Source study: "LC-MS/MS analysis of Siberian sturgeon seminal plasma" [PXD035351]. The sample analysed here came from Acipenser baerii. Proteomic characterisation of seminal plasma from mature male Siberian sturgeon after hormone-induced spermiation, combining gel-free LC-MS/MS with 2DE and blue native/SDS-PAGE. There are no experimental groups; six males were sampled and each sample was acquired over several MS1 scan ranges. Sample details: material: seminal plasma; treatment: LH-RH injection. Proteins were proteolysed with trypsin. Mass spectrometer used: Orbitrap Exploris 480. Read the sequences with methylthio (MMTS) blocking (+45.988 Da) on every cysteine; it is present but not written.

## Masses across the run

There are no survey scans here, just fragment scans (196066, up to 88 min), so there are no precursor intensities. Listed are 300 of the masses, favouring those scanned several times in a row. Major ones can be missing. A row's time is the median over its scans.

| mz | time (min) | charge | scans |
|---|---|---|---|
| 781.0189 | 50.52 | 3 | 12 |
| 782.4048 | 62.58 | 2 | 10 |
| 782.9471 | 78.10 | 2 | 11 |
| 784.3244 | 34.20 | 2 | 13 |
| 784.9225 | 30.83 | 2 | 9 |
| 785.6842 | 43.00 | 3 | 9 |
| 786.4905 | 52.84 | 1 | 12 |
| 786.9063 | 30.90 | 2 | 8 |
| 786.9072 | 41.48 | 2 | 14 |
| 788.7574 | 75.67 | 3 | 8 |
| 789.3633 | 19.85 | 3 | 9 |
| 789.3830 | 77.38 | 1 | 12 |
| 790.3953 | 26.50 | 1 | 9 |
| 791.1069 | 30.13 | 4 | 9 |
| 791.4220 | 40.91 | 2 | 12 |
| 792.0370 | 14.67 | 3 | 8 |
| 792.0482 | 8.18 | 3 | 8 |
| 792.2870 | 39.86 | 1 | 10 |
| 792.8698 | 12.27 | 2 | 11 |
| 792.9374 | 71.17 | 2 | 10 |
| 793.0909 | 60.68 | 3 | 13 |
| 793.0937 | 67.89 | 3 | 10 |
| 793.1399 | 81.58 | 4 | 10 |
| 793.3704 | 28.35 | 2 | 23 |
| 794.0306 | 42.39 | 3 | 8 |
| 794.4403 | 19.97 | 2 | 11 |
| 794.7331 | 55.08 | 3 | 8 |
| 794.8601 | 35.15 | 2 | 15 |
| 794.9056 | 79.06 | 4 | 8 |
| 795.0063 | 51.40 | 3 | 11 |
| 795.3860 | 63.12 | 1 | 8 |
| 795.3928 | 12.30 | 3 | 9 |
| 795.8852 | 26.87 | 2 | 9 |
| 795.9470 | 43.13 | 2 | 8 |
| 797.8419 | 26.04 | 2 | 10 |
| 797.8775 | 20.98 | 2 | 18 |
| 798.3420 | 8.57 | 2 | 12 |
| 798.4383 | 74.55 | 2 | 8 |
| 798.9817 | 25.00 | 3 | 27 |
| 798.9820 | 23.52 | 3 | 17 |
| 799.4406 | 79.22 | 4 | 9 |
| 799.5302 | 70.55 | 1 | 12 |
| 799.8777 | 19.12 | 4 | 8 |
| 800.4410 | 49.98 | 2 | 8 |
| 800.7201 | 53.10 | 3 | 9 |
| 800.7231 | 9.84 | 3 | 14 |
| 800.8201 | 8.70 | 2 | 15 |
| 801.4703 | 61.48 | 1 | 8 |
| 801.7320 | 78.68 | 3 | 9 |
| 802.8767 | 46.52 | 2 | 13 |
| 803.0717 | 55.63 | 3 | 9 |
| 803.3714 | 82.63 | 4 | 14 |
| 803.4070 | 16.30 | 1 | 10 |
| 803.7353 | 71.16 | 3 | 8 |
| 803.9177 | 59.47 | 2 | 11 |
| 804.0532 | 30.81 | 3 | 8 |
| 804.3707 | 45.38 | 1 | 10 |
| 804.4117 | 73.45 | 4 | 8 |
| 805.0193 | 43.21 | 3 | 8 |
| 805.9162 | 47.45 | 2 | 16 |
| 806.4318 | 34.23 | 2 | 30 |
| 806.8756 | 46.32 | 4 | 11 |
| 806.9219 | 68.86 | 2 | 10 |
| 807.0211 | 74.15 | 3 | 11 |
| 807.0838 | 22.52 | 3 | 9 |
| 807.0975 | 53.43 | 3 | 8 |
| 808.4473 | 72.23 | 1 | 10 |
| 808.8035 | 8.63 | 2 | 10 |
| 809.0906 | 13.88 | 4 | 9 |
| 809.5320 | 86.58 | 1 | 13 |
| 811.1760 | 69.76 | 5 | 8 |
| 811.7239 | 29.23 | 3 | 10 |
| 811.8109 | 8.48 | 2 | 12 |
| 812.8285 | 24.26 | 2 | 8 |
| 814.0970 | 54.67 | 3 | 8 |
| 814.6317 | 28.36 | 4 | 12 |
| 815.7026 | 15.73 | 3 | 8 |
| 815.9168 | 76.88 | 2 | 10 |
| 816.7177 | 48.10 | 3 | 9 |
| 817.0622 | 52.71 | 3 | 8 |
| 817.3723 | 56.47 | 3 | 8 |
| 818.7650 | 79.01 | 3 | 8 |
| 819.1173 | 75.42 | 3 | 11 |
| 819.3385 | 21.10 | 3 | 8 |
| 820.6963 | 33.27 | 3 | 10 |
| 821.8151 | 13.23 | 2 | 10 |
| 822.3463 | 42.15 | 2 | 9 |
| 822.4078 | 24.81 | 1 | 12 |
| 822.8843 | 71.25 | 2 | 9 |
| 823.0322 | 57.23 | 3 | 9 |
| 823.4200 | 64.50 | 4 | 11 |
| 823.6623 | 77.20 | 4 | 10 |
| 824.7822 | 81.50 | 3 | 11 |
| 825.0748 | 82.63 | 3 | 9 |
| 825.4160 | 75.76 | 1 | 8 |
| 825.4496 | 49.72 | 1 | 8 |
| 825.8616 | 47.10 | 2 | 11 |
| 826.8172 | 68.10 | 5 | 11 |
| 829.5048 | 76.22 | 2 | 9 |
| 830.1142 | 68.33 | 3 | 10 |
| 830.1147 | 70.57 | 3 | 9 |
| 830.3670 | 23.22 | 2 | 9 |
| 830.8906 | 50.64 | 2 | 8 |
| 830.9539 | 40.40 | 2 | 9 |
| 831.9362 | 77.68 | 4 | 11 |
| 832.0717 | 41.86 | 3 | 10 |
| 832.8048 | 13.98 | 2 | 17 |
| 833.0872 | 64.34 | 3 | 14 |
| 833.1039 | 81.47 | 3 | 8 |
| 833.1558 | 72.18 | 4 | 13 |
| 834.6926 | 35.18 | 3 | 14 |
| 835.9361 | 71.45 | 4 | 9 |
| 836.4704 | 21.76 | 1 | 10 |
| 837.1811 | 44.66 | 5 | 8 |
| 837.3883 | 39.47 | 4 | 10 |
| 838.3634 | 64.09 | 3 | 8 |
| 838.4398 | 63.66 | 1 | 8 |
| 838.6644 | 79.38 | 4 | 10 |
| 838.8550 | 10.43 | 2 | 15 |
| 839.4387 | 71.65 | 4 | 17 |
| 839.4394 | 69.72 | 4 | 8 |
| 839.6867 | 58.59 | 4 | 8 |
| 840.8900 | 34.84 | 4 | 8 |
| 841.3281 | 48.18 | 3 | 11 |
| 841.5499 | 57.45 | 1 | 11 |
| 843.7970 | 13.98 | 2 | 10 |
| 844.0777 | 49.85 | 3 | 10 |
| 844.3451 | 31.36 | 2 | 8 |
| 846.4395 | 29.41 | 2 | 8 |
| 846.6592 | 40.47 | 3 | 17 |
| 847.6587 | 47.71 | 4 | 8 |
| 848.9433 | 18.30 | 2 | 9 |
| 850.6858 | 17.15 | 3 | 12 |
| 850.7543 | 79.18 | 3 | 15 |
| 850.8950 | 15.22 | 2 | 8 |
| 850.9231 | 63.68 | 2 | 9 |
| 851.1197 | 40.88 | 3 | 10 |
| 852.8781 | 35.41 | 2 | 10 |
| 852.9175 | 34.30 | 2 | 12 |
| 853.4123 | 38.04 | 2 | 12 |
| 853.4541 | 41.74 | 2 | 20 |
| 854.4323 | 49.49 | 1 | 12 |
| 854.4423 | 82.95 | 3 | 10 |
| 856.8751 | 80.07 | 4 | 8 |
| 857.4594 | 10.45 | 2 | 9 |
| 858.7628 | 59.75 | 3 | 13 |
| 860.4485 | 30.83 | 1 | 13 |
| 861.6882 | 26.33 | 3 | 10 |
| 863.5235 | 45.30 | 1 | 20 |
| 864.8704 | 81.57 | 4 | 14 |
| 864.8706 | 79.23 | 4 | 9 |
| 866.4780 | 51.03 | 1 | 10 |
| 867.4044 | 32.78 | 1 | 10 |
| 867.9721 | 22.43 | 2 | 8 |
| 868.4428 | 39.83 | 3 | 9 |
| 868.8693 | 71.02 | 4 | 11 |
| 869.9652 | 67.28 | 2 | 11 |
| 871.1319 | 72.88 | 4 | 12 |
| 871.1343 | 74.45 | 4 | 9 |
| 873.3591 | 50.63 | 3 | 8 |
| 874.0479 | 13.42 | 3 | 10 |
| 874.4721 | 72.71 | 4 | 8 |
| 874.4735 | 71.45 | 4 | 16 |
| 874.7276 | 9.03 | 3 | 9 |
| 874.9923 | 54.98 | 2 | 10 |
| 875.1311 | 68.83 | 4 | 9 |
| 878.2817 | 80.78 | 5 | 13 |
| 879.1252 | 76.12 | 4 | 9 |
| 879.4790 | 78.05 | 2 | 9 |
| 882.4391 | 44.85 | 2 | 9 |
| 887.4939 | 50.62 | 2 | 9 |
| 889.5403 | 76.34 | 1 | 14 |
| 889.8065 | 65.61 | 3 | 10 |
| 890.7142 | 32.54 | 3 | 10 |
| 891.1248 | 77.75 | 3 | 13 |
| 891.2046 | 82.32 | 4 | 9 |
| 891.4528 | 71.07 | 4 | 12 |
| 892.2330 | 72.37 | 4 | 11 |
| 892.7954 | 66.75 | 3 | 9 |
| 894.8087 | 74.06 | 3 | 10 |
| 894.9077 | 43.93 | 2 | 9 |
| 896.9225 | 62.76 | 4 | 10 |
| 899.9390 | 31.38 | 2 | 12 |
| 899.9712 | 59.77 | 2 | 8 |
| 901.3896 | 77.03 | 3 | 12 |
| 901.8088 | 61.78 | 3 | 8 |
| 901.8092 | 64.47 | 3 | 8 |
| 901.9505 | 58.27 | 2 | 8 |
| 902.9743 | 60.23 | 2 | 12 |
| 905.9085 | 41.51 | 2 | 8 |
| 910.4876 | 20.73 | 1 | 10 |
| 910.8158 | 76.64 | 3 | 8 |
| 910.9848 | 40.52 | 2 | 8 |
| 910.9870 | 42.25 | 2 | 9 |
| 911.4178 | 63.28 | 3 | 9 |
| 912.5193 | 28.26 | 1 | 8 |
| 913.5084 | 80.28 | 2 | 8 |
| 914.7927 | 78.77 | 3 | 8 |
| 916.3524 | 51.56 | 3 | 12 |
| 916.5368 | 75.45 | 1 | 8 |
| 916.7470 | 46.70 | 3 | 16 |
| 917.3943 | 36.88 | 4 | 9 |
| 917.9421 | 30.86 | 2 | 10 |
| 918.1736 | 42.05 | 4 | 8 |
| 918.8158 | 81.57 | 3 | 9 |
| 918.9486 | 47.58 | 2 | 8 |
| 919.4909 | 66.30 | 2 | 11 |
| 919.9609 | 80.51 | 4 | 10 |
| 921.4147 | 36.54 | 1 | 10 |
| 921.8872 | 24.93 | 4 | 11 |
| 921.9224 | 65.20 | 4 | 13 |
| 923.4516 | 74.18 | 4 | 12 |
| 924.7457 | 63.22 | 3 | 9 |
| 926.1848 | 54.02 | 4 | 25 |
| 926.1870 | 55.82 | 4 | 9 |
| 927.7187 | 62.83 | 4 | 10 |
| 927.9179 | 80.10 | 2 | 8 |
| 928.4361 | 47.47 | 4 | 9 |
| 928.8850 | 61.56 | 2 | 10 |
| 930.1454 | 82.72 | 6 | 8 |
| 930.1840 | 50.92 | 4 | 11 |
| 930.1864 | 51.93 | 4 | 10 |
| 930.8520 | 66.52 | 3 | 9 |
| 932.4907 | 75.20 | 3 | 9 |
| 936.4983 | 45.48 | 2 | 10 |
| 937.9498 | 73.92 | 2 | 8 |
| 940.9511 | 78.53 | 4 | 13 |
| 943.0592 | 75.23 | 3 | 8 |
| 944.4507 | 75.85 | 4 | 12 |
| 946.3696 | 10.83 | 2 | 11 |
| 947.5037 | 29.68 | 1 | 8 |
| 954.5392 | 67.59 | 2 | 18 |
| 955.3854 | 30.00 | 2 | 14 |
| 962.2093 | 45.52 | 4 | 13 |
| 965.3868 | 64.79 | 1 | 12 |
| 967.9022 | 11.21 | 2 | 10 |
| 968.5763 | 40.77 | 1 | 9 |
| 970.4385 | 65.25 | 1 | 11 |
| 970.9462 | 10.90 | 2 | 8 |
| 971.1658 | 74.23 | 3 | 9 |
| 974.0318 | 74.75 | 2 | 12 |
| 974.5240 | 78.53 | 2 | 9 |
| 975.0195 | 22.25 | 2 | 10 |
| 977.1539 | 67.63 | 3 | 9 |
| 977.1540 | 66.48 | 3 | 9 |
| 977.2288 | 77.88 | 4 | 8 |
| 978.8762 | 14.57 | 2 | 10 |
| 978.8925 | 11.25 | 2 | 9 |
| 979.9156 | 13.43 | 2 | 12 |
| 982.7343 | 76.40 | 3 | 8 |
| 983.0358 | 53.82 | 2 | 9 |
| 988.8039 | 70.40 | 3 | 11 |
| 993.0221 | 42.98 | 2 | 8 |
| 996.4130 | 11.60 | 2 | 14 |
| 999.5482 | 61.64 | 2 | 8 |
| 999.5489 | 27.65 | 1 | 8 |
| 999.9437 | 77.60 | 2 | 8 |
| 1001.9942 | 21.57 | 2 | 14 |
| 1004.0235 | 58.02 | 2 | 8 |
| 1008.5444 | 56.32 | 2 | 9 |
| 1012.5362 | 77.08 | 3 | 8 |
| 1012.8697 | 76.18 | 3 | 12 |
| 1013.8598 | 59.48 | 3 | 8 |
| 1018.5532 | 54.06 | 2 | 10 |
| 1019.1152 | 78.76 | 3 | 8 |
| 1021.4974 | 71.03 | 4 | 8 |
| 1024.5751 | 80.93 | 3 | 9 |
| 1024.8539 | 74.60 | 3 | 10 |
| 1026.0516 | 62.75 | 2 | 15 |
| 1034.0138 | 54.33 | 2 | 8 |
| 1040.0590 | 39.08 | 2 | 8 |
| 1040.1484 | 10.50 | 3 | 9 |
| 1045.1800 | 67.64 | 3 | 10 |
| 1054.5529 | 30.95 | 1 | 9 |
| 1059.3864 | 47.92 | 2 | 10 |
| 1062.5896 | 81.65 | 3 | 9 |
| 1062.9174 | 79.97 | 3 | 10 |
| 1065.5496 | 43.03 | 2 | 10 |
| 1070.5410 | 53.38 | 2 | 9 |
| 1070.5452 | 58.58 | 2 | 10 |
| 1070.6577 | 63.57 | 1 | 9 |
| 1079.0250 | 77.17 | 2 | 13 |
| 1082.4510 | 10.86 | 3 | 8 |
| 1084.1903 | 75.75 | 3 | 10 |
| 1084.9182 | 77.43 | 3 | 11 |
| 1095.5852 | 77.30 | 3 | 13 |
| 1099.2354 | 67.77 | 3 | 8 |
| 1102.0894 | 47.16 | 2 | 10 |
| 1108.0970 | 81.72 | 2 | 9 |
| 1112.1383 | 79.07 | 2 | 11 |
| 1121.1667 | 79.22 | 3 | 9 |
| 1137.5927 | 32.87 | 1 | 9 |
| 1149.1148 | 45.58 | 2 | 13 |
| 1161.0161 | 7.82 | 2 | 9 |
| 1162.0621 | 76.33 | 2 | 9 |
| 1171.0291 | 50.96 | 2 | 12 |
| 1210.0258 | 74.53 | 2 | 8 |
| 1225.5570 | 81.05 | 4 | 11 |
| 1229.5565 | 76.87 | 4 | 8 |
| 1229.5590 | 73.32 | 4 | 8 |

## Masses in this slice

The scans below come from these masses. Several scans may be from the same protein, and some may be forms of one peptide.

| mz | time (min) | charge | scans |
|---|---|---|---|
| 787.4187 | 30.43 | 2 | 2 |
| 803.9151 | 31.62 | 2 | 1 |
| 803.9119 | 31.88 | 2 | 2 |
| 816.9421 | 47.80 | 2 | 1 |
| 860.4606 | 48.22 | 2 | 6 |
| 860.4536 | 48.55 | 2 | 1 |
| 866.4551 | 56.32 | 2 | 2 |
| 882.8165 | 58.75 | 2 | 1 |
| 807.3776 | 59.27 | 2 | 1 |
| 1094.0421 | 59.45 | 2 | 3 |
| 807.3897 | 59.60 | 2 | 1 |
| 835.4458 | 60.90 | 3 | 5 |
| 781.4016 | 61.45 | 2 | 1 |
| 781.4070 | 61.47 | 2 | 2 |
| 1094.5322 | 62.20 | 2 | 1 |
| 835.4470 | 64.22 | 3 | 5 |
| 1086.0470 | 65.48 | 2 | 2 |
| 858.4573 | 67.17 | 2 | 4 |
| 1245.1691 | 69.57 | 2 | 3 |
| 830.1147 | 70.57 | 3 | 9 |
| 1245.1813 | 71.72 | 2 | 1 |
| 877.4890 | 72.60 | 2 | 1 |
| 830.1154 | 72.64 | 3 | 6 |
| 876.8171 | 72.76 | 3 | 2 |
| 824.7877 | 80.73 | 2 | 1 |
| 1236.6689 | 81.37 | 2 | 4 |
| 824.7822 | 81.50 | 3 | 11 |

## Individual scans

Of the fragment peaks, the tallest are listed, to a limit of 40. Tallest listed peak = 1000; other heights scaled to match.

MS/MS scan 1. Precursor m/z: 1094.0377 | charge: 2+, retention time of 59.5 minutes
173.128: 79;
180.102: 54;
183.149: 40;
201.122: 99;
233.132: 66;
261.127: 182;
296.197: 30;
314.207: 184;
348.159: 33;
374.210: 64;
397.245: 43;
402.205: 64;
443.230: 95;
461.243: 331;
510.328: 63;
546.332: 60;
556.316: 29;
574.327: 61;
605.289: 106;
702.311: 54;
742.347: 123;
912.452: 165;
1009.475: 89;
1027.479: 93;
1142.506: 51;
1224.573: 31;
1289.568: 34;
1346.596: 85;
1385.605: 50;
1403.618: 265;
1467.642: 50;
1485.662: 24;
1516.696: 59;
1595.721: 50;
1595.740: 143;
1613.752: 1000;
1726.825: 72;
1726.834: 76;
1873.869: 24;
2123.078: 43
Candidate: SIIM(ox)LPIGGFDDGLHSQNEK
How sure: 99%
Peaks accounted for: a2 at 173.128, b2 at 201.122, int(IM(ox)-CO) at 233.132, int(IM(ox)) at 261.127, b3-H2O at 296.197, b3 at 314.207, int(IIM(ox)) at 374.210, b4-CH4SO at 397.245, b4-H2O at 443.230, b4 at 461.243, b5-CH4SO at 510.328, a5 at 546.332, b5-H2O at 556.316, b5 at 574.327, y5 at 605.289, y13^2 at 702.311, y6 at 742.347, y8 at 912.452, y9-H2O at 1009.475, y9 at 1027.479, y10 at 1142.506, y11 at 1289.568, y12 at 1346.596, y13-H2O at 1385.605, y13 at 1403.618, y14 at 1516.696, y15-H2O at 1595.740, y15 at 1613.752, y16 at 1726.834, y17 at 1873.869

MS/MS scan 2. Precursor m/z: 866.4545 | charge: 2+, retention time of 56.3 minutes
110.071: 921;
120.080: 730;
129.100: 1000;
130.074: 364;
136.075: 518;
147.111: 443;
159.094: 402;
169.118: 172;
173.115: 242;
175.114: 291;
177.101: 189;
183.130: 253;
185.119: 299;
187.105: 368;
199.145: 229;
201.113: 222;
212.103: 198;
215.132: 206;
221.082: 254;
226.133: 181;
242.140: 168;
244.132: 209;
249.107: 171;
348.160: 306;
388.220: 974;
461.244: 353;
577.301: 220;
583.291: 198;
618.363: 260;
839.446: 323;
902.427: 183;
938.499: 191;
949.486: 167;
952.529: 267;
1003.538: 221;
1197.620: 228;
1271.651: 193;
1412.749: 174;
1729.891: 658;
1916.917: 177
Candidate: VTM(ox)IIGAKPWLADVSD
How sure: 75%
Peaks accounted for: imm W at 159.094, b3 at 348.160, b4 at 461.244, y8 at 902.427

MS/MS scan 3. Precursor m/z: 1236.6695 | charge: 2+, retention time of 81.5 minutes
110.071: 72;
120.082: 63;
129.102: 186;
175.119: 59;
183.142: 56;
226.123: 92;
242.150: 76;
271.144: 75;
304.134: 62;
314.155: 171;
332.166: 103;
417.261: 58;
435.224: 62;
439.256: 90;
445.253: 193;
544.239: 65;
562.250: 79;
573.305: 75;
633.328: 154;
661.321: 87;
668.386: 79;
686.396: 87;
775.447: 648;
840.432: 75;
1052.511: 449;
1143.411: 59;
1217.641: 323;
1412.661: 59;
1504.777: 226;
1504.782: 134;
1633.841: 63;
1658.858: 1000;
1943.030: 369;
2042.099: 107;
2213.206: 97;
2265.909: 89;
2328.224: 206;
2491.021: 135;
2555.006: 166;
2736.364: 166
Candidate: VTMIIGAKPWLADVSDPLYVAGR
How sure: 90%
Peaks accounted for: y1 at 175.119, int(IGA) at 242.150, b3-H2O at 314.155, b3 at 332.166, b4 at 445.253, b7-H2O at 668.386, b7 at 686.396, y7 at 775.447, y15 at 1658.858

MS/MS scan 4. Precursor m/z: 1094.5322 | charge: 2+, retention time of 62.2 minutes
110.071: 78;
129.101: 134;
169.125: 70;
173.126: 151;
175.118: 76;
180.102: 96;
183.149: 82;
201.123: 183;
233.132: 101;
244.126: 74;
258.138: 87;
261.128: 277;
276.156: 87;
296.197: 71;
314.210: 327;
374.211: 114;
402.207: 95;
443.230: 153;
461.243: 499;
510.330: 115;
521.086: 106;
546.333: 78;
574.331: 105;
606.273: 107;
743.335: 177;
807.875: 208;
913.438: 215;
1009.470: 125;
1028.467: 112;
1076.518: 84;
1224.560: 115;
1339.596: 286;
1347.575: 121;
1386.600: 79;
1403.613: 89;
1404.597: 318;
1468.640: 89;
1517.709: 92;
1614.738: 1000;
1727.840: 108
Compared with scan 1, this peptide measures about 0.99 Da heavier. Shared peaks include scan 1's b2, b3, b4 and b5. Moved by the same mass: that scan's y5 to 606.273, y6 to 743.335, y8 to 913.438, y9 to 1028.467, y12 to 1347.575.
Candidate: SIIM(ox)LPIGGFDDGLHSQ(deam)NEK
How sure: 50%
Close rivals: SIIM(ox)LPIGGFDDGLHSQN(deam)EK 45%
Too few site-determining ions to place the modification firmly.
Peaks accounted for, taking the likeliest candidate: imm H at 110.071, y1-H2O at 129.101, a2 at 173.126, b2 at 201.123, int(IM(ox)-CO) at 233.132, int(IM(ox)) at 261.128, y2 at 276.156, b3-H2O at 296.197, b3 at 314.210, int(IIM(ox)) at 374.211, b4-H2O at 443.230, b4 at 461.243, b5-CH4SO at 510.330, a5 at 546.333, b5 at 574.331, y5 at 606.273, y6 at 743.335, y15^2 at 807.875, y8 at 913.438, y9 at 1028.467, y12 at 1347.575, y13-H2O at 1386.600, y13 at 1404.597, y14 at 1517.709, y15 at 1614.738, y16 at 1727.840

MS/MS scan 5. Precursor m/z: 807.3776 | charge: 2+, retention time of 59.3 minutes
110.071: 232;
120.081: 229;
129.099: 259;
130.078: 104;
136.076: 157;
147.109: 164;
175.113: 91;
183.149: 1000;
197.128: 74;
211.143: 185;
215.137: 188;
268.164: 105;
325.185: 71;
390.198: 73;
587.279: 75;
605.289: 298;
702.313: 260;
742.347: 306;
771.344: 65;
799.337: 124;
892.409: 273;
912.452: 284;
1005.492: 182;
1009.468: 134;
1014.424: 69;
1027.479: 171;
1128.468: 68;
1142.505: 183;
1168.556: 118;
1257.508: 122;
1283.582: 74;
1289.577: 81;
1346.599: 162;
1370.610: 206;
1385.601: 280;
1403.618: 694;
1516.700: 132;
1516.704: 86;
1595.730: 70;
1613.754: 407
Compared with scan 1, the neutral mass is about 573.32 Da lighter. Shared peaks include scan 1's y6, y8, y9, y10, y11, y12, y13 and y14.
Candidate: PIGGFDDGLHSQNEK
How sure: 99%
Peaks accounted for: imm H at 110.071, imm F at 120.081, a2 at 183.149, b2 at 211.143, b3 at 268.164, b4 at 325.185, y3 at 390.198, b6 at 587.279, y5 at 605.289, b7 at 702.313, y6 at 742.347, y8 at 912.452, b10 at 1009.468, y9 at 1027.479, y10 at 1142.505, y11 at 1289.577, y12 at 1346.599, y13-H2O at 1385.601, y13 at 1403.618, y14 at 1516.704, p at 1613.754

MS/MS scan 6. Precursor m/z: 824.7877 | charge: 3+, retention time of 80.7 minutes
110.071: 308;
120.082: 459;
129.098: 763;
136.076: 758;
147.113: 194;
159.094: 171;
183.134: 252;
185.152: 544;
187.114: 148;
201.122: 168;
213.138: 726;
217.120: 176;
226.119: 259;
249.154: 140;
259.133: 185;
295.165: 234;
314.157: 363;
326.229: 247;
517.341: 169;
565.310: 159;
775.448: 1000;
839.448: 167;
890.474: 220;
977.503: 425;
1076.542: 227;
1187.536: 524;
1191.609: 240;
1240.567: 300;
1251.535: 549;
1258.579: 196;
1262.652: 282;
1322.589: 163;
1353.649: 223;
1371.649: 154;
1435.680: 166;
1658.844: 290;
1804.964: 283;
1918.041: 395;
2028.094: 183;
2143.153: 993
Candidate: VTMIIGAKPWLADVSDPLYVAGR
How sure: 90%
Peaks accounted for: imm Y at 136.076, imm W at 159.094, b2 at 201.122, b3-H2O at 314.157, y5 at 565.310, y7 at 775.448, y8 at 890.474, y9 at 977.503, y11 at 1191.609, y12 at 1262.652, y15 at 1658.844, y19 at 2028.094

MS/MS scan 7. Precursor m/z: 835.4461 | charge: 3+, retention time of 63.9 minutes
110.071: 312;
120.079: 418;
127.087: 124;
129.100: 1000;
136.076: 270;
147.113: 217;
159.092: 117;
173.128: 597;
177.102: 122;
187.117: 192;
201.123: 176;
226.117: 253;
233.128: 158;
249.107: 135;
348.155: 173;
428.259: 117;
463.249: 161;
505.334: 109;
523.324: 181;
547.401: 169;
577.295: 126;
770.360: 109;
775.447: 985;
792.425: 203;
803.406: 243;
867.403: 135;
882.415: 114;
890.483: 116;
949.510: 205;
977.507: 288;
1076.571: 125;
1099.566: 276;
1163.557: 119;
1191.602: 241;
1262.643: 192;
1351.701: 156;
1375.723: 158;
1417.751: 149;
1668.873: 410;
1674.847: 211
Candidate: VTM(ox)IIGAKPW(ox)LADVSDPLYVAGR
How sure: 30%
Close rivals: VTM(ox)IIGAKP(ox)WLADVSDPLYVAGR 5%
Too few site-determining ions to place the modification firmly.
Peaks accounted for, taking the likeliest candidate: imm Y at 136.076, imm W at 159.092, a2 at 173.128, b2 at 201.123, b3 at 348.155, y7 at 775.447, y8 at 890.483, y9 at 977.507, y10 at 1076.571, y11 at 1191.602, y12 at 1262.643, y13 at 1375.723, y15 at 1674.847

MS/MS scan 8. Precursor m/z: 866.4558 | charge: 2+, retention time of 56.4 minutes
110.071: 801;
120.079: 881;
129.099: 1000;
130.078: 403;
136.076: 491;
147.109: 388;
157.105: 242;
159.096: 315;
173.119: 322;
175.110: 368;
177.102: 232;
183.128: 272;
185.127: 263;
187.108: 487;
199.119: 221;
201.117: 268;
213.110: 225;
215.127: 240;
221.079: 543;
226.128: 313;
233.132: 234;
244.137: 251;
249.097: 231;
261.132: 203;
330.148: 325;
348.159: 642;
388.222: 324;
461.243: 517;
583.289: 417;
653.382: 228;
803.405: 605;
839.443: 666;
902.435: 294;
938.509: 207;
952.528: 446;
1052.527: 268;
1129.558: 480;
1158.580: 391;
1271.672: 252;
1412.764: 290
Candidate: VTM(ox)IIGAKPWLADVSD
How sure: 90%
Peaks accounted for: y2 at 221.079, b3-H2O at 330.148, b3 at 348.159, b4 at 461.243, int(PWLAD) at 583.289, y8 at 902.435, y11 at 1158.580, y12 at 1271.672, b13 at 1412.764

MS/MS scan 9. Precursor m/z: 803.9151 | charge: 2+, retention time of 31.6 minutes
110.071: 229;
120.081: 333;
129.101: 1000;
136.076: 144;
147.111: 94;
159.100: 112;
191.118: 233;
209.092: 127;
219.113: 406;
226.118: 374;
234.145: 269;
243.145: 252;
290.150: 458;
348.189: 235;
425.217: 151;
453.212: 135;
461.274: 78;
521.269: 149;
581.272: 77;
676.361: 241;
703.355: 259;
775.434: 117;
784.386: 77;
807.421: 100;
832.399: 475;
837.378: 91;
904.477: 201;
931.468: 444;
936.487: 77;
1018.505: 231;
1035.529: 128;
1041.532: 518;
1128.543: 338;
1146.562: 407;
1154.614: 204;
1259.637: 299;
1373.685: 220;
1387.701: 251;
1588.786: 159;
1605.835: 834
Candidate: FAAYLHEVSQINKS
How sure: 99%
Peaks accounted for: imm H at 110.071, imm F at 120.081, imm Y at 136.076, a2 at 191.118, b2 at 219.113, y2 at 234.145, int(NK) at 243.145, b3 at 290.150, y3 at 348.189, a4 at 425.217, b4 at 453.212, y4 at 461.274, y9^2 at 521.269, y6 at 676.361, b6 at 703.355, y7 at 775.434, b7 at 832.399, y8 at 904.477, b8 at 931.468, b9 at 1018.505, y9 at 1041.532, b10-H2O at 1128.543, b10 at 1146.562, y10 at 1154.614, b11 at 1259.637, b12 at 1373.685

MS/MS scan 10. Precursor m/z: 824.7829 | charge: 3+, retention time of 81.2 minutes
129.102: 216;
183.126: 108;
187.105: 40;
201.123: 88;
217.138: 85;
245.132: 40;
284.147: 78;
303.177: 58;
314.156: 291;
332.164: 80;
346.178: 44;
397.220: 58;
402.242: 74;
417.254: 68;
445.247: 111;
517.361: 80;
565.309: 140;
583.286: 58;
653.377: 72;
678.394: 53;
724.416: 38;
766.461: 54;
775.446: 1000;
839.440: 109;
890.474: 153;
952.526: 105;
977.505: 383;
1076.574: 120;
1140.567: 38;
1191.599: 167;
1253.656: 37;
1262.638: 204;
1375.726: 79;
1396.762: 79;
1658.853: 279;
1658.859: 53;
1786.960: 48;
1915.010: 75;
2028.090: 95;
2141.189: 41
The same neutral mass as scan 3, in a different charge state and at about the same time. Recurring here: scan 3's b3, b4, y7 and y15.
Candidate: VTMIIGAKPWLADVSDPLYVAGR
How sure: 99%
Peaks accounted for: b2 at 201.123, int(MI-CO) at 217.138, int(MI) at 245.132, y3 at 303.177, b3-H2O at 314.156, b3 at 332.164, int(TMI) at 346.178, y4 at 402.242, a4 at 417.254, b4 at 445.247, y5 at 565.309, int(PWLAD) at 583.286, y6 at 678.394, y7 at 775.446, y8 at 890.474, y9 at 977.505, y10 at 1076.574, y11 at 1191.599, y12 at 1262.638, y13 at 1375.726, b13 at 1396.762, y15 at 1658.853, y16 at 1786.960, y18 at 1915.010, y19 at 2028.090, y20 at 2141.189

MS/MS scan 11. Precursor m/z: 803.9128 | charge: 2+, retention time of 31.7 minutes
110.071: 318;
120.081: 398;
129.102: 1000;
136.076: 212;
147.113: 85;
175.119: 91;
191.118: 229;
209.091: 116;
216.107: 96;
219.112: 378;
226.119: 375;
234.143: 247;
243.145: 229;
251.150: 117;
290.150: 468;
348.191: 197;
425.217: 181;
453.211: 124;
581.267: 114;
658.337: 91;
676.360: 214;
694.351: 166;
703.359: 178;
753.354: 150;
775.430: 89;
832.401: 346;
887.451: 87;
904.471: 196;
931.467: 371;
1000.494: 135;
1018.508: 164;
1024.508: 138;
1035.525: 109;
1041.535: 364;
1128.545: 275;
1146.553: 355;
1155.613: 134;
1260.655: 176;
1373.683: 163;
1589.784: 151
Same precursor as scan 9 and at about the same time. Recurring here: that scan's b10, b12, y2, y3, y6, y7, y8 and y9.
Candidate: FAAYLHEVSQINKS
How sure: 99%
Peaks accounted for: imm H at 110.071, imm F at 120.081, imm Y at 136.076, a2 at 191.118, b2 at 219.112, y2 at 234.143, int(NK) at 243.145, int(LH) at 251.150, b3 at 290.150, y3 at 348.191, a4 at 425.217, b4 at 453.211, y6 at 676.360, b6 at 703.359, y7 at 775.430, b7 at 832.401, y8-NH3 at 887.451, y8 at 904.471, b8 at 931.467, b9-H2O at 1000.494, b9 at 1018.508, y9-NH3 at 1024.508, y9 at 1041.535, b10-H2O at 1128.545, b10 at 1146.553, b12 at 1373.683

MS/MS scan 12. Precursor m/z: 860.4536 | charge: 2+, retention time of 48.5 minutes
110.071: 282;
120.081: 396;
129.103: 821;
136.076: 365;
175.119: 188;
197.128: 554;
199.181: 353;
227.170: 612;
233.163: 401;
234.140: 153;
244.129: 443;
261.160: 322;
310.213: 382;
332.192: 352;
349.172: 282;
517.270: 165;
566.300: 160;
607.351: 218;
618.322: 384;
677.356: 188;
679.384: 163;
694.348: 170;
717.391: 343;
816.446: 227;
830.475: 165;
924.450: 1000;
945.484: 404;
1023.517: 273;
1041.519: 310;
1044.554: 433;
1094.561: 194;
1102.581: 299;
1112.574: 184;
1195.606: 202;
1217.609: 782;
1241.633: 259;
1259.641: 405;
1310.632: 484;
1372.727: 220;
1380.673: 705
Against scan 9, the neutral mass is about 113.08 Da heavier. Shared peaks include scan 9's y2 and y9. Moved by the same mass: that scan's b2 to 332.192 (b3 here), b4 to 566.300 (b5 here), b6 to 816.446 (b7 here), b7 to 945.484 (b8 here), b8 to 1044.554 (b9 here).
Candidate: LFAAYLHEVSQINKS
How sure: 99%
Peaks accounted for: imm H at 110.071, imm F at 120.081, imm Y at 136.076, a2 at 233.163, y2 at 234.140, b2 at 261.160, b3 at 332.192, b5 at 566.300, b6 at 679.384, b7 at 816.446, b8 at 945.484, y9-H2O at 1023.517, y9 at 1041.519, b9 at 1044.554, b11-H2O at 1241.633, b11 at 1259.641, b12 at 1372.727

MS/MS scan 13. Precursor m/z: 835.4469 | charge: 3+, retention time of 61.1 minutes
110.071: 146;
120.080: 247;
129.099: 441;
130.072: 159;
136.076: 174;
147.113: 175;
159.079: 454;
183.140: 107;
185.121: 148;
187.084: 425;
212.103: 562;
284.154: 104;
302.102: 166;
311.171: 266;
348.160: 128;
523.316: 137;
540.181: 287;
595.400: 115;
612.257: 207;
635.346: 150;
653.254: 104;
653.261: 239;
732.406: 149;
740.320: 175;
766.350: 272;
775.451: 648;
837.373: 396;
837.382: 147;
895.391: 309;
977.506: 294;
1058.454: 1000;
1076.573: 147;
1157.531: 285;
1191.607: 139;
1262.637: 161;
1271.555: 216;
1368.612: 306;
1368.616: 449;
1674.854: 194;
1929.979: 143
Candidate: VTM(ox)IIGAKPW(ox)LADVSDPLYVAGR
How sure: 30%
Close rivals: VTM(ox)IIGAKP(ox)WLADVSDPLYVAGR 5%
Too few site-determining ions to place the modification firmly.
Peaks accounted for, taking the likeliest candidate: imm Y at 136.076, b3 at 348.160, y7 at 775.451, y9 at 977.506, y10 at 1076.573, y11 at 1191.607, y12 at 1262.637, y15 at 1674.854

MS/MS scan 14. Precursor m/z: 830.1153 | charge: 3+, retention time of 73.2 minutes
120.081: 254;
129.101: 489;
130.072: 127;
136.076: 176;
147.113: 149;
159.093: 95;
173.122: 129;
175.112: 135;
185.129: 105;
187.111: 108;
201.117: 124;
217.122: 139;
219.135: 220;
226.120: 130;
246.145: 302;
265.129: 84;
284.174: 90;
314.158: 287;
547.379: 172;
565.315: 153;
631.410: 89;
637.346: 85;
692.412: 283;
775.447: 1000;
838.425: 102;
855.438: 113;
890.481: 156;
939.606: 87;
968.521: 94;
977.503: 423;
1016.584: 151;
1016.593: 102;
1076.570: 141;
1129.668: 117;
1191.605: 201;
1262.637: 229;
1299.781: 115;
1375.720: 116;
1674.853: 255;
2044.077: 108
Compared with scan 6, this peptide measures about 15.98 Da heavier. Recurring here: scan 6's y5, y7, y8, y9, y11 and y12. Moved by the same mass: scan 6's y15 to 1674.853, y19 to 2044.077.
Candidate: VTMIIGAKPW(ox)LADVSDPLYVAGR
How sure: 50%
Close rivals: VTM(ox)IIGAKPWLADVSDPLYVAGR 30%; VTMIIGAKP(ox)WLADVSDPLYVAGR 5%
Too few site-determining ions to place the modification firmly.
Peaks accounted for, taking the likeliest candidate: imm Y at 136.076, imm W at 159.093, int(LA) at 185.129, b3-H2O at 314.158, y5 at 565.315, y7 at 775.447, y8 at 890.481, y9 at 977.503, y10 at 1076.570, y11 at 1191.605, y12 at 1262.637, y13 at 1375.720, y15 at 1674.853, y19 at 2044.077

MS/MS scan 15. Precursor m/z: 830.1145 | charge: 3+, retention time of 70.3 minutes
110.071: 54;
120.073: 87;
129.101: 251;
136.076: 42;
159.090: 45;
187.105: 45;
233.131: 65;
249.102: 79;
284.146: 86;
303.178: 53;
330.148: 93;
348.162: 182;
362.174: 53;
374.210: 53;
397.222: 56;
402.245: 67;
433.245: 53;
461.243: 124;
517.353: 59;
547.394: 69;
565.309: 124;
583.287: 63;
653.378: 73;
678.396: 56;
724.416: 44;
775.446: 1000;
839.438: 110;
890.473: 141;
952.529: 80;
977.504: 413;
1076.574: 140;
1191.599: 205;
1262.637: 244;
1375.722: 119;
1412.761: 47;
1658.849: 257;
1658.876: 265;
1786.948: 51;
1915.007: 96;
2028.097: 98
Compared with scan 6, the neutral mass is about 15.98 Da heavier. Shared peaks include scan 6's y5, y7, y8, y9, y11, y12, y15 and y19.
Candidate: VTM(ox)IIGAKPWLADVSDPLYVAGR
How sure: 99%
Peaks accounted for: imm Y at 136.076, imm W at 159.090, y3 at 303.178, b3-H2O at 330.148, b3 at 348.162, int(TM(ox)I) at 362.174, int(M(ox)II) at 374.210, int(PWL) at 397.222, y4 at 402.245, a4 at 433.245, b4 at 461.243, y5 at 565.309, int(PWLAD) at 583.287, y6 at 678.396, y7 at 775.446, y8 at 890.473, y9 at 977.504, y10 at 1076.574, y11 at 1191.599, y12 at 1262.637, y13 at 1375.722, b13 at 1412.761, y15 at 1658.849, y16 at 1786.948, y18 at 1915.007, y19 at 2028.097

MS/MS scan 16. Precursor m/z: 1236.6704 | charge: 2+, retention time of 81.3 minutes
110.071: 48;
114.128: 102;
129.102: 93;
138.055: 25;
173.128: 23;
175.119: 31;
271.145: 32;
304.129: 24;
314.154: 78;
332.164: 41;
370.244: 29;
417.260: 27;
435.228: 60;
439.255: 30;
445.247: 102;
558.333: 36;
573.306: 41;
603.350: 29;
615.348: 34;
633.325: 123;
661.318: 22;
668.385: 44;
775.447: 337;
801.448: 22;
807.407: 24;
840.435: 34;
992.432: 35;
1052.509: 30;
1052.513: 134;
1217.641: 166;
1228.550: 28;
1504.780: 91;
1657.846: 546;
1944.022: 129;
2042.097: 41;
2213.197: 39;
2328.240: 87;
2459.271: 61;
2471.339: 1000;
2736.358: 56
The same neutral mass as scan 10, in a different charge state and at about the same time. Recurring here: scan 10's b3, b4 and y7.
Candidate: VTMIIGAKPWLADVSDPLYVAGR
How sure: 90%
Peaks accounted for: a2 at 173.128, y1 at 175.119, b3-H2O at 314.154, b3 at 332.164, b4 at 445.247, b5 at 558.333, b6 at 615.348, b7-H2O at 668.385, y7 at 775.447

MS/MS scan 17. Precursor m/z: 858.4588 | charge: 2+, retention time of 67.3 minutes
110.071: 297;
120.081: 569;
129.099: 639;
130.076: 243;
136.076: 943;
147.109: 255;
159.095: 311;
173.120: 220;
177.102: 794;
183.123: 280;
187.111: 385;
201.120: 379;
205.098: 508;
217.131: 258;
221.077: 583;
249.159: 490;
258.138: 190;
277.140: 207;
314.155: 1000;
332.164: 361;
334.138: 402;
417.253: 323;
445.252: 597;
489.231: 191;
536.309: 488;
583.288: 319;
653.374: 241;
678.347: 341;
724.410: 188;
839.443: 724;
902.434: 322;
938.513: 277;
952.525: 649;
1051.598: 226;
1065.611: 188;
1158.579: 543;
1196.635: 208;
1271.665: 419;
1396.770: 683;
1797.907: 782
Compared with scan 8, the neutral mass is about 15.99 Da lighter. Shared peaks include that scan's y2, y8, y11 and y12. Moved by the same mass: scan 8's b3 to 332.164, b4 to 445.252, b13 to 1396.770.
Candidate: VTMIIGAKPWLADVSD
How sure: 90%
Peaks accounted for: y2 at 221.077, b3-H2O at 314.155, b3 at 332.164, a4 at 417.253, b4 at 445.252, int(PWLAD) at 583.288, y8 at 902.434, y11 at 1158.579, y12 at 1271.665, b13 at 1396.770

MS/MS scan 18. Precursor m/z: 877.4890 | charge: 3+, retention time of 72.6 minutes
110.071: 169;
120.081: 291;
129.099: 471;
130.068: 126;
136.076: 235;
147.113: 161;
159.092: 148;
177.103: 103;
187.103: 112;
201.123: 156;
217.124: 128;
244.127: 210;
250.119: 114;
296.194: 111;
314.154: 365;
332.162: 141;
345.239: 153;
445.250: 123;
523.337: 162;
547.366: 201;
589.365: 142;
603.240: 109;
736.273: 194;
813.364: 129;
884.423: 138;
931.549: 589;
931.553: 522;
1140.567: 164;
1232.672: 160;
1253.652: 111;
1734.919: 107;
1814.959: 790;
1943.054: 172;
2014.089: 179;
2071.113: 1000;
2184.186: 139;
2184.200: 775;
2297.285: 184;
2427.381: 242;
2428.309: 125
Candidate: VTMIIGAKPWLADVSDPLYVAGRR picked at isotope +2
How sure: 90%
Peaks accounted for: imm Y at 136.076, imm W at 159.092, b2 at 201.123, b3-H2O at 314.154, b3 at 332.162, b4 at 445.250, y8 at 931.549, y11 at 1232.672, y16 at 1814.959, y17 at 1943.054, y18 at 2014.089, b19 at 2071.113, y20 at 2184.186, y21 at 2297.285, y22 at 2428.309

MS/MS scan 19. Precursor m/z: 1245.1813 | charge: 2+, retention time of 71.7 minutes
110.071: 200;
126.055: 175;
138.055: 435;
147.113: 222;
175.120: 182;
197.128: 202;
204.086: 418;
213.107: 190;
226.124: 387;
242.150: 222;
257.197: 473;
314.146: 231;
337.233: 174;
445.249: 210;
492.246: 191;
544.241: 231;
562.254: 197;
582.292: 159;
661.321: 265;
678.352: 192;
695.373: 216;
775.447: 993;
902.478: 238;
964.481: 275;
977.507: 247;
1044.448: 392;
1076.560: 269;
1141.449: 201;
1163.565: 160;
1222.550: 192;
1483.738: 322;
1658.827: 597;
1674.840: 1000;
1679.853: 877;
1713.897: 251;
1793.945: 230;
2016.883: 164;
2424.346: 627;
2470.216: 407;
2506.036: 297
Candidate: VTMIIGAKPW(ox)LADVSDPLYVAGR picked at isotope +1
How sure: 45%
Close rivals: VTMIIGAKP(ox)WLADVSDPLYVAGR picked at isotope +1 10%
Too few site-determining ions to place the modification firmly.
Peaks accounted for, taking the likeliest candidate: y1 at 175.120, int(IGA) at 242.150, b4 at 445.249, y7 at 775.447, y9 at 977.507, y15 at 1674.840, b16 at 1713.897

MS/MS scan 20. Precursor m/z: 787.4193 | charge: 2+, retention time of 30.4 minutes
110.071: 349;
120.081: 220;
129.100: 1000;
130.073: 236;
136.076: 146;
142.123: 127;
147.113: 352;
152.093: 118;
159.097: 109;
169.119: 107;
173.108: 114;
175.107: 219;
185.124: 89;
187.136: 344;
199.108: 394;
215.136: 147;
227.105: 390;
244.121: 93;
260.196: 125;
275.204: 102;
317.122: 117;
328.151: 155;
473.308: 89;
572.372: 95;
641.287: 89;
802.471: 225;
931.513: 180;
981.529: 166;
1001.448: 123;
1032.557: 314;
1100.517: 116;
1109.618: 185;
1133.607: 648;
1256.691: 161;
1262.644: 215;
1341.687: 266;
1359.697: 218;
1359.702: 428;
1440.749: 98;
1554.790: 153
Candidate: LTPETTETEVNVIK
How sure: 99%
Peaks accounted for: y1 at 147.113, b2 at 215.136, y2 at 260.196, int(TPE) at 328.151, y4 at 473.308, y5 at 572.372, y7 at 802.471, y8 at 931.513, y9 at 1032.557, y10 at 1133.607, y11 at 1262.644, y12-H2O at 1341.687, y12 at 1359.702

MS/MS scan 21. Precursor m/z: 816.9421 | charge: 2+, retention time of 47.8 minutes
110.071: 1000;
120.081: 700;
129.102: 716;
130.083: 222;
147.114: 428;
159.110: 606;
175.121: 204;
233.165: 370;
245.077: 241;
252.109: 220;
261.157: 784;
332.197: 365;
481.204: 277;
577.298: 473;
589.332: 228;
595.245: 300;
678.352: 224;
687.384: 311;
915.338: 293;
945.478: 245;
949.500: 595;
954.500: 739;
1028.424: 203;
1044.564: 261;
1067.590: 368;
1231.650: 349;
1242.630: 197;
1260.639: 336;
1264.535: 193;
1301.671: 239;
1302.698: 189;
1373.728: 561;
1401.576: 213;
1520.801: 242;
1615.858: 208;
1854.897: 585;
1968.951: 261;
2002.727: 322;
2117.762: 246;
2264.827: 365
Compared with scan 12, the neutral mass is about 87.02 Da lighter. The peaks in common include scan 12's b2, b3, b8 and b9. Moved by the same mass: that scan's y2 to 147.114 (y1 here), y9 to 954.500 (y8 here).
Candidate: LFAAYLHEVSQINK
How sure: 99%
Peaks accounted for: imm H at 110.071, imm F at 120.081, y1-H2O at 129.102, y1 at 147.114, a2 at 233.165, b2 at 261.157, b3 at 332.197, y5 at 589.332, b12-NH3^2 at 678.352, b8 at 945.478, y8 at 954.500, b9 at 1044.564, y9 at 1067.590, b11-NH3 at 1242.630, y11 at 1301.671

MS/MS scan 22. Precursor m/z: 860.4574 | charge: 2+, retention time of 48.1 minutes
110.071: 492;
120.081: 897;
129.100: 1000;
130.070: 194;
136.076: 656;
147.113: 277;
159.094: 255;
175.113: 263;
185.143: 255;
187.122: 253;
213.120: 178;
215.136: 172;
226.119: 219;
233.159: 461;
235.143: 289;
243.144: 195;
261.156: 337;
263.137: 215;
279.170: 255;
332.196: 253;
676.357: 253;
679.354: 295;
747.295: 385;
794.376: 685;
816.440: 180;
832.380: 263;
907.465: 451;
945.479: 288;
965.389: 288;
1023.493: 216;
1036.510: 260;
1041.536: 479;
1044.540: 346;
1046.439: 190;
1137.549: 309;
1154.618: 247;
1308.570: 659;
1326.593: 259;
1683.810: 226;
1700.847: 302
The same precursor as scan 12 and at about the same time. Recurring here: that scan's b2, b3, b7, b8, b9 and y9.
Candidate: LFAAYLHEVSQINKS
How sure: 99%
Peaks accounted for: imm H at 110.071, imm F at 120.081, imm Y at 136.076, b2 at 261.156, b3 at 332.196, y6 at 676.357, b7 at 816.440, b8 at 945.479, y9 at 1041.536, b9 at 1044.540, y10 at 1154.618

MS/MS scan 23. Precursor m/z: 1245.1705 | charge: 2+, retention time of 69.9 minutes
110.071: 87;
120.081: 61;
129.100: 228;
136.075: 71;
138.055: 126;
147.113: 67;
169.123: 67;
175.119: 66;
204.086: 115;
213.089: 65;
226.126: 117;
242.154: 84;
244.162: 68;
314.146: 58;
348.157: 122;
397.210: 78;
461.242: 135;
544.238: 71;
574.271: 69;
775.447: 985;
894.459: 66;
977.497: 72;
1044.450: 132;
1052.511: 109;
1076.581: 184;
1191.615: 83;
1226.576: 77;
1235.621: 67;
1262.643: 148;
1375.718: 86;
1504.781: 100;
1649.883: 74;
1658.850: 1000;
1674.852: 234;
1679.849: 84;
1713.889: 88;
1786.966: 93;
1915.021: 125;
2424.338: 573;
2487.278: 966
Candidate: VTM(ox)IIGAKPWLADVSDPLYVAGR picked at isotope +1
How sure: 99%
Peaks accounted for: imm Y at 136.075, y1 at 175.119, int(DP) at 213.089, b3 at 348.157, b4 at 461.242, y7 at 775.447, y9 at 977.497, y10 at 1076.581, y11 at 1191.615, y12 at 1262.643, y13 at 1375.718, b16-CH4SO at 1649.883, y15 at 1658.850, b16 at 1713.889, y16 at 1786.966, y18 at 1915.021

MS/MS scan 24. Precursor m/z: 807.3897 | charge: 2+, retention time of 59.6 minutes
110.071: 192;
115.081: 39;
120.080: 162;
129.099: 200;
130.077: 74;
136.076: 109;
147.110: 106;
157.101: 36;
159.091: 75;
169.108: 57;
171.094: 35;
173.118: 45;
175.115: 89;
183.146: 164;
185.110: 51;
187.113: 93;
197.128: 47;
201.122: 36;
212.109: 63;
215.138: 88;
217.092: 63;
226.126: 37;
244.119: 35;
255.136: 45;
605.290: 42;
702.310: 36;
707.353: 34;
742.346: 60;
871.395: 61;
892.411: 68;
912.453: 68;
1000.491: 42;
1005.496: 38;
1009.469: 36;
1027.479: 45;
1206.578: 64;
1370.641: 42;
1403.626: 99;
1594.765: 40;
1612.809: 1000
Same precursor as scan 5 and at about the same time. The peaks in common include scan 5's b7, b10, y5, y6, y8, y9 and y13.
Candidate: PIGGFDDGLHSQNEK
How sure: 85%
Peaks accounted for: imm H at 110.071, imm F at 120.080, y1 at 147.110, a2 at 183.146, y5 at 605.290, b7 at 702.310, y6 at 742.346, y8 at 912.453, b10 at 1009.469, y9 at 1027.479, y13 at 1403.626

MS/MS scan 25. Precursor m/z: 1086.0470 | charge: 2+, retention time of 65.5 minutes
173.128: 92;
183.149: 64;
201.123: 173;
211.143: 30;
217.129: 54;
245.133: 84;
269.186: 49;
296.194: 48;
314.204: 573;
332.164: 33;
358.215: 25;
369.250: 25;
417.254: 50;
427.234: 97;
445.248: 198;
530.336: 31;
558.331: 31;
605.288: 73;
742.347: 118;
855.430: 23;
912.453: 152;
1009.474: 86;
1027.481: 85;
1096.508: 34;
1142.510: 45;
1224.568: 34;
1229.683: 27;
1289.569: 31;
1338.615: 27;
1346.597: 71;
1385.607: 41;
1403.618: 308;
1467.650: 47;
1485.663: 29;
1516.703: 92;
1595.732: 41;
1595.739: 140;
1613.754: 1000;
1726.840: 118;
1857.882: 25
Compared with scan 1, the neutral mass is about 15.98 Da lighter. Recurring here: scan 1's y9, y10, y11, y12, y13, y14, y15 and y16. Shifted by that mass: that scan's y17 to 1857.882.
Candidate: SIIMLPIGGFDDGLHSQNEK
How sure: 99%
Peaks accounted for: a2 at 173.128, int(LP-CO) at 183.149, b2 at 201.123, int(LP) at 211.143, int(IM) at 245.133, b3-H2O at 296.194, b3 at 314.204, int(IIM) at 358.215, a4 at 417.254, b4-H2O at 427.234, b4 at 445.248, a5 at 530.336, b5 at 558.331, y5 at 605.288, y6 at 742.347, y7 at 855.430, y8 at 912.453, y9-H2O at 1009.474, y9 at 1027.481, y10 at 1142.510, y11 at 1289.569, y12 at 1346.597, y13-H2O at 1385.607, y13 at 1403.618, y14 at 1516.703, y15-H2O at 1595.739, y15 at 1613.754, y16 at 1726.840, y17 at 1857.882

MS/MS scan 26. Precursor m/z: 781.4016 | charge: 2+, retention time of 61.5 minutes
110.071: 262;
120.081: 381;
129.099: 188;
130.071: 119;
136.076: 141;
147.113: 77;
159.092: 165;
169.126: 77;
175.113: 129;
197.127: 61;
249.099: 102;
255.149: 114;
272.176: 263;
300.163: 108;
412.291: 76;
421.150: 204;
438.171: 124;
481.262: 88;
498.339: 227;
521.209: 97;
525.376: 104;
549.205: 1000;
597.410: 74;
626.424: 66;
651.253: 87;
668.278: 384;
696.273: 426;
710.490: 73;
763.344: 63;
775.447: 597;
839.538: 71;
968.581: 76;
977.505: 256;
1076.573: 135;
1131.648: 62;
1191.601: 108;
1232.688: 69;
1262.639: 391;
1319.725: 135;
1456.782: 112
Compared with scan 10, this peptide measures about 910.54 Da lighter. Recurring here: scan 10's y7, y9, y10, y11 and y12.
Candidate: WLADVSDPLYVAGR
How sure: 90%
Peaks accounted for: imm Y at 136.076, imm W at 159.092, a2 at 272.176, y7 at 775.447, y9 at 977.505, y10 at 1076.573, y11 at 1191.601, y12 at 1262.639

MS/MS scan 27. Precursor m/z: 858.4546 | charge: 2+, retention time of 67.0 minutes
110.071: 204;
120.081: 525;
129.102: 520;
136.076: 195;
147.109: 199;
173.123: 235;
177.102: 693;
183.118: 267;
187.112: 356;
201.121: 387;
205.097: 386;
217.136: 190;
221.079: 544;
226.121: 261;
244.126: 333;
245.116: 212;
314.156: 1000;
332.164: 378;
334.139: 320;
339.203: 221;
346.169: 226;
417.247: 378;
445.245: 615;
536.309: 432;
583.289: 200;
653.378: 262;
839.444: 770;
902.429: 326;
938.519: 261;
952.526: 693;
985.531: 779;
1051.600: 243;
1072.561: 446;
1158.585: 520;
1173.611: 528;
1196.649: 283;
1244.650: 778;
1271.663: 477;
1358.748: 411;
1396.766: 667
Same precursor as scan 17 and at about the same time. The peaks in common include that scan's b3, b4, b13, y2, y8, y11 and y12.
Candidate: VTMIIGAKPWLADVSD
How sure: 90%
Peaks accounted for: b2 at 201.121, y2 at 221.079, b3-H2O at 314.156, b3 at 332.164, b4 at 445.245, int(PWLAD) at 583.289, y8 at 902.429, y11 at 1158.585, y12 at 1271.663, b13 at 1396.766

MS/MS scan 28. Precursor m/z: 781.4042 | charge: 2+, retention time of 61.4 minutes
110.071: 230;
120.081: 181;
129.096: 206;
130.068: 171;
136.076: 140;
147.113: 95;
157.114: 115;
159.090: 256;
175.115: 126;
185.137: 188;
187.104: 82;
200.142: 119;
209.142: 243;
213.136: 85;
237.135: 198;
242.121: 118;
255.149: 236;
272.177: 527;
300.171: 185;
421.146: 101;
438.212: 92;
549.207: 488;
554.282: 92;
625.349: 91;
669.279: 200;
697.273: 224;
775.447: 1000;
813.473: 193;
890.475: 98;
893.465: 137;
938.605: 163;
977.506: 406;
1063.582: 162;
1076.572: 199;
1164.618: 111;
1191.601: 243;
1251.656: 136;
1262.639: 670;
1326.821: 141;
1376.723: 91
The same precursor as scan 26 and at about the same time. The peaks in common include that scan's y7, y9, y10, y11 and y12.
Candidate: WLADVSDPLYVAGR
How sure: 90%
Peaks accounted for: imm Y at 136.076, imm W at 159.090, a2 at 272.177, b2 at 300.171, y7 at 775.447, y8 at 890.475, y9 at 977.506, y10 at 1076.572, y11 at 1191.601, y12 at 1262.639

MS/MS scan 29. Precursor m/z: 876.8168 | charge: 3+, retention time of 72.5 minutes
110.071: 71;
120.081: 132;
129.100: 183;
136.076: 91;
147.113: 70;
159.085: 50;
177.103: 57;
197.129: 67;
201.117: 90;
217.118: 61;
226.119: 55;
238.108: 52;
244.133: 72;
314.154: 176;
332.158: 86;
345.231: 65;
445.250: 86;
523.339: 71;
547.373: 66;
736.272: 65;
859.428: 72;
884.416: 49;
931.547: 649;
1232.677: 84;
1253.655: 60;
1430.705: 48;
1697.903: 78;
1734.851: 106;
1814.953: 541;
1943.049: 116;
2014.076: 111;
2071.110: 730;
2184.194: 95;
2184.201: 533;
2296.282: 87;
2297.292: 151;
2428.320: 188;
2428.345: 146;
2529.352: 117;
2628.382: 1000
Against scan 6, this peptide measures about 156.09 Da heavier. Shifted by that mass: scan 6's y7 to 931.547 (y8 here), y15 to 1814.953 (y16 here), y19 to 2184.194 (y20 here).
Candidate: VTMIIGAKPWLADVSDPLYVAGRR
How sure: 90%
Peaks accounted for: imm Y at 136.076, b3-H2O at 314.154, b3 at 332.158, b4 at 445.250, y8 at 931.547, y11 at 1232.677, b16 at 1697.903, y16 at 1814.953, y17 at 1943.049, y18 at 2014.076, b19 at 2071.110, y20 at 2184.194, y21 at 2297.292, y22 at 2428.320, y23 at 2529.352

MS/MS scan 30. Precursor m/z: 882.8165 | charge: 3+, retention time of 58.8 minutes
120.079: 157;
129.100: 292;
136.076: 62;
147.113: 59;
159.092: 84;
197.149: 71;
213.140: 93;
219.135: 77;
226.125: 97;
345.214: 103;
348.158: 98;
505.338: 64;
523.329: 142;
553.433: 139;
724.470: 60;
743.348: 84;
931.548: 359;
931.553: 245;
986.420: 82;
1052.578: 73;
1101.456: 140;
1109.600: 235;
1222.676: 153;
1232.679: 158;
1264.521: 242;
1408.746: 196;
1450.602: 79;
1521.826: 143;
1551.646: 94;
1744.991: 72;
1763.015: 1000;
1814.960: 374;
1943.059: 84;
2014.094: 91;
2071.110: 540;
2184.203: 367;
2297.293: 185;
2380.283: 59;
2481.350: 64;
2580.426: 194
Candidate: VTM(ox)IIGAKPWLADVSDPLYVAGRR picked at isotope +2
How sure: 90%
Peaks accounted for: imm Y at 136.076, imm W at 159.092, b3 at 348.158, y8 at 931.548, y22^2 at 1222.676, y11 at 1232.679, y16 at 1814.960, y17 at 1943.059, y18 at 2014.094, y19 at 2071.110, y20 at 2184.203, y21 at 2297.293

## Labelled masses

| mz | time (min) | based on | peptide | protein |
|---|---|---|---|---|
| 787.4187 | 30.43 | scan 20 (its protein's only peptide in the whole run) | LTPETTETEVNVIK | Digestive cysteine proteinase 2 (A0A444UVA2) (rests on one peptide) |
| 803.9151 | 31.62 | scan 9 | FAAYLHEVSQINKS | Cytosolic non-specific dipeptidase (A0A444UEK5) |
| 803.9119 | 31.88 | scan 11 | FAAYLHEVSQINKS | Cytosolic non-specific dipeptidase (A0A444UEK5) |
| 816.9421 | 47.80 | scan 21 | LFAAYLHEVSQINK | Cytosolic non-specific dipeptidase (A0A444UEK5) |
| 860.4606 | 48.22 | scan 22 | LFAAYLHEVSQINKS | Cytosolic non-specific dipeptidase (A0A444UEK5) |
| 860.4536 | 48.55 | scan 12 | LFAAYLHEVSQINKS | Cytosolic non-specific dipeptidase (A0A444UEK5) |
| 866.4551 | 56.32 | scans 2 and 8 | VTM(ox)IIGAKPWLADVSD | Cytosolic non-specific dipeptidase (A0A444UEK5) |
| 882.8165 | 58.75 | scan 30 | VTM(ox)IIGAKPWLADVSDPLYVAGRR picked at isotope +2 | Cytosolic non-specific dipeptidase (A0A444UEK5) |
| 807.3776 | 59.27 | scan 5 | PIGGFDDGLHSQNEK | Cytosolic non-specific dipeptidase (A0A444UEK5) |
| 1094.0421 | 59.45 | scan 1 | SIIM(ox)LPIGGFDDGLHSQNEK | Cytosolic non-specific dipeptidase (A0A444UEK5) |
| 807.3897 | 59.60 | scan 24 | PIGGFDDGLHSQNEK | Cytosolic non-specific dipeptidase (A0A444UEK5) |
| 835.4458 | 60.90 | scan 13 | VTM(ox)IIGAKPW(ox)LADVSDPLYVAGR (only a guess) | Cytosolic non-specific dipeptidase (A0A444UEK5), if the peptide is right |
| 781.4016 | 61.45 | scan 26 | WLADVSDPLYVAGR | Cytosolic non-specific dipeptidase (A0A444UEK5) |
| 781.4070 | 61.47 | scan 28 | WLADVSDPLYVAGR | Cytosolic non-specific dipeptidase (A0A444UEK5) |
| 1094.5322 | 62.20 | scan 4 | SIIM(ox)LPIGGFDDGLHSQ(deam)NEK (site uncertain) | Cytosolic non-specific dipeptidase (A0A444UEK5) |
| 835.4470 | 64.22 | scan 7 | VTM(ox)IIGAKPW(ox)LADVSDPLYVAGR (only a guess) | Cytosolic non-specific dipeptidase (A0A444UEK5), if the peptide is right |
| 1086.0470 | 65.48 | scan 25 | SIIMLPIGGFDDGLHSQNEK | Cytosolic non-specific dipeptidase (A0A444UEK5) |
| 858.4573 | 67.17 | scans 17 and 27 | VTMIIGAKPWLADVSD | Cytosolic non-specific dipeptidase (A0A444UEK5) |
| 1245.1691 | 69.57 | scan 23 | VTM(ox)IIGAKPWLADVSDPLYVAGR picked at isotope +1 | Cytosolic non-specific dipeptidase (A0A444UEK5) |
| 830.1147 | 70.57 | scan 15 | VTM(ox)IIGAKPWLADVSDPLYVAGR | Cytosolic non-specific dipeptidase (A0A444UEK5) |
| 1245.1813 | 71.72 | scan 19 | VTMIIGAKPW(ox)LADVSDPLYVAGR picked at isotope +1 (only a guess) | Cytosolic non-specific dipeptidase (A0A444UEK5), if the peptide is right |
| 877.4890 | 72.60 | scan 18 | VTMIIGAKPWLADVSDPLYVAGRR picked at isotope +2 | Cytosolic non-specific dipeptidase (A0A444UEK5) |
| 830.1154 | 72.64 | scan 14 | VTMIIGAKPW(ox)LADVSDPLYVAGR (site uncertain) | Cytosolic non-specific dipeptidase (A0A444UEK5) |
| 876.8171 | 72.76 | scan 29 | VTMIIGAKPWLADVSDPLYVAGRR | Cytosolic non-specific dipeptidase (A0A444UEK5) |
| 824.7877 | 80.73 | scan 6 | VTMIIGAKPWLADVSDPLYVAGR | Cytosolic non-specific dipeptidase (A0A444UEK5) |
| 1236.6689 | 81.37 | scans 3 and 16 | VTMIIGAKPWLADVSDPLYVAGR | Cytosolic non-specific dipeptidase (A0A444UEK5) |
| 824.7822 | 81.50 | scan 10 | VTMIIGAKPWLADVSDPLYVAGR | Cytosolic non-specific dipeptidase (A0A444UEK5) |

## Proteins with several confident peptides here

- Scans 1, 3, 4, 5, 6, 8, 9, 10, 11, 12, 14, 15, 16, 17, 18, 21, 22, 23, 24, 25, 26, 27, 28, 29 and 30: 9 peptides of Cytosolic non-specific dipeptidase (EOD39_5334, A0A444UEK5, Acipenser ruthenus). These scans cover residues 1205-1228, 1260-1279 and 1291-1305 of its 1305 residues. Scans 2, 7, 13 and 19 may belong here too.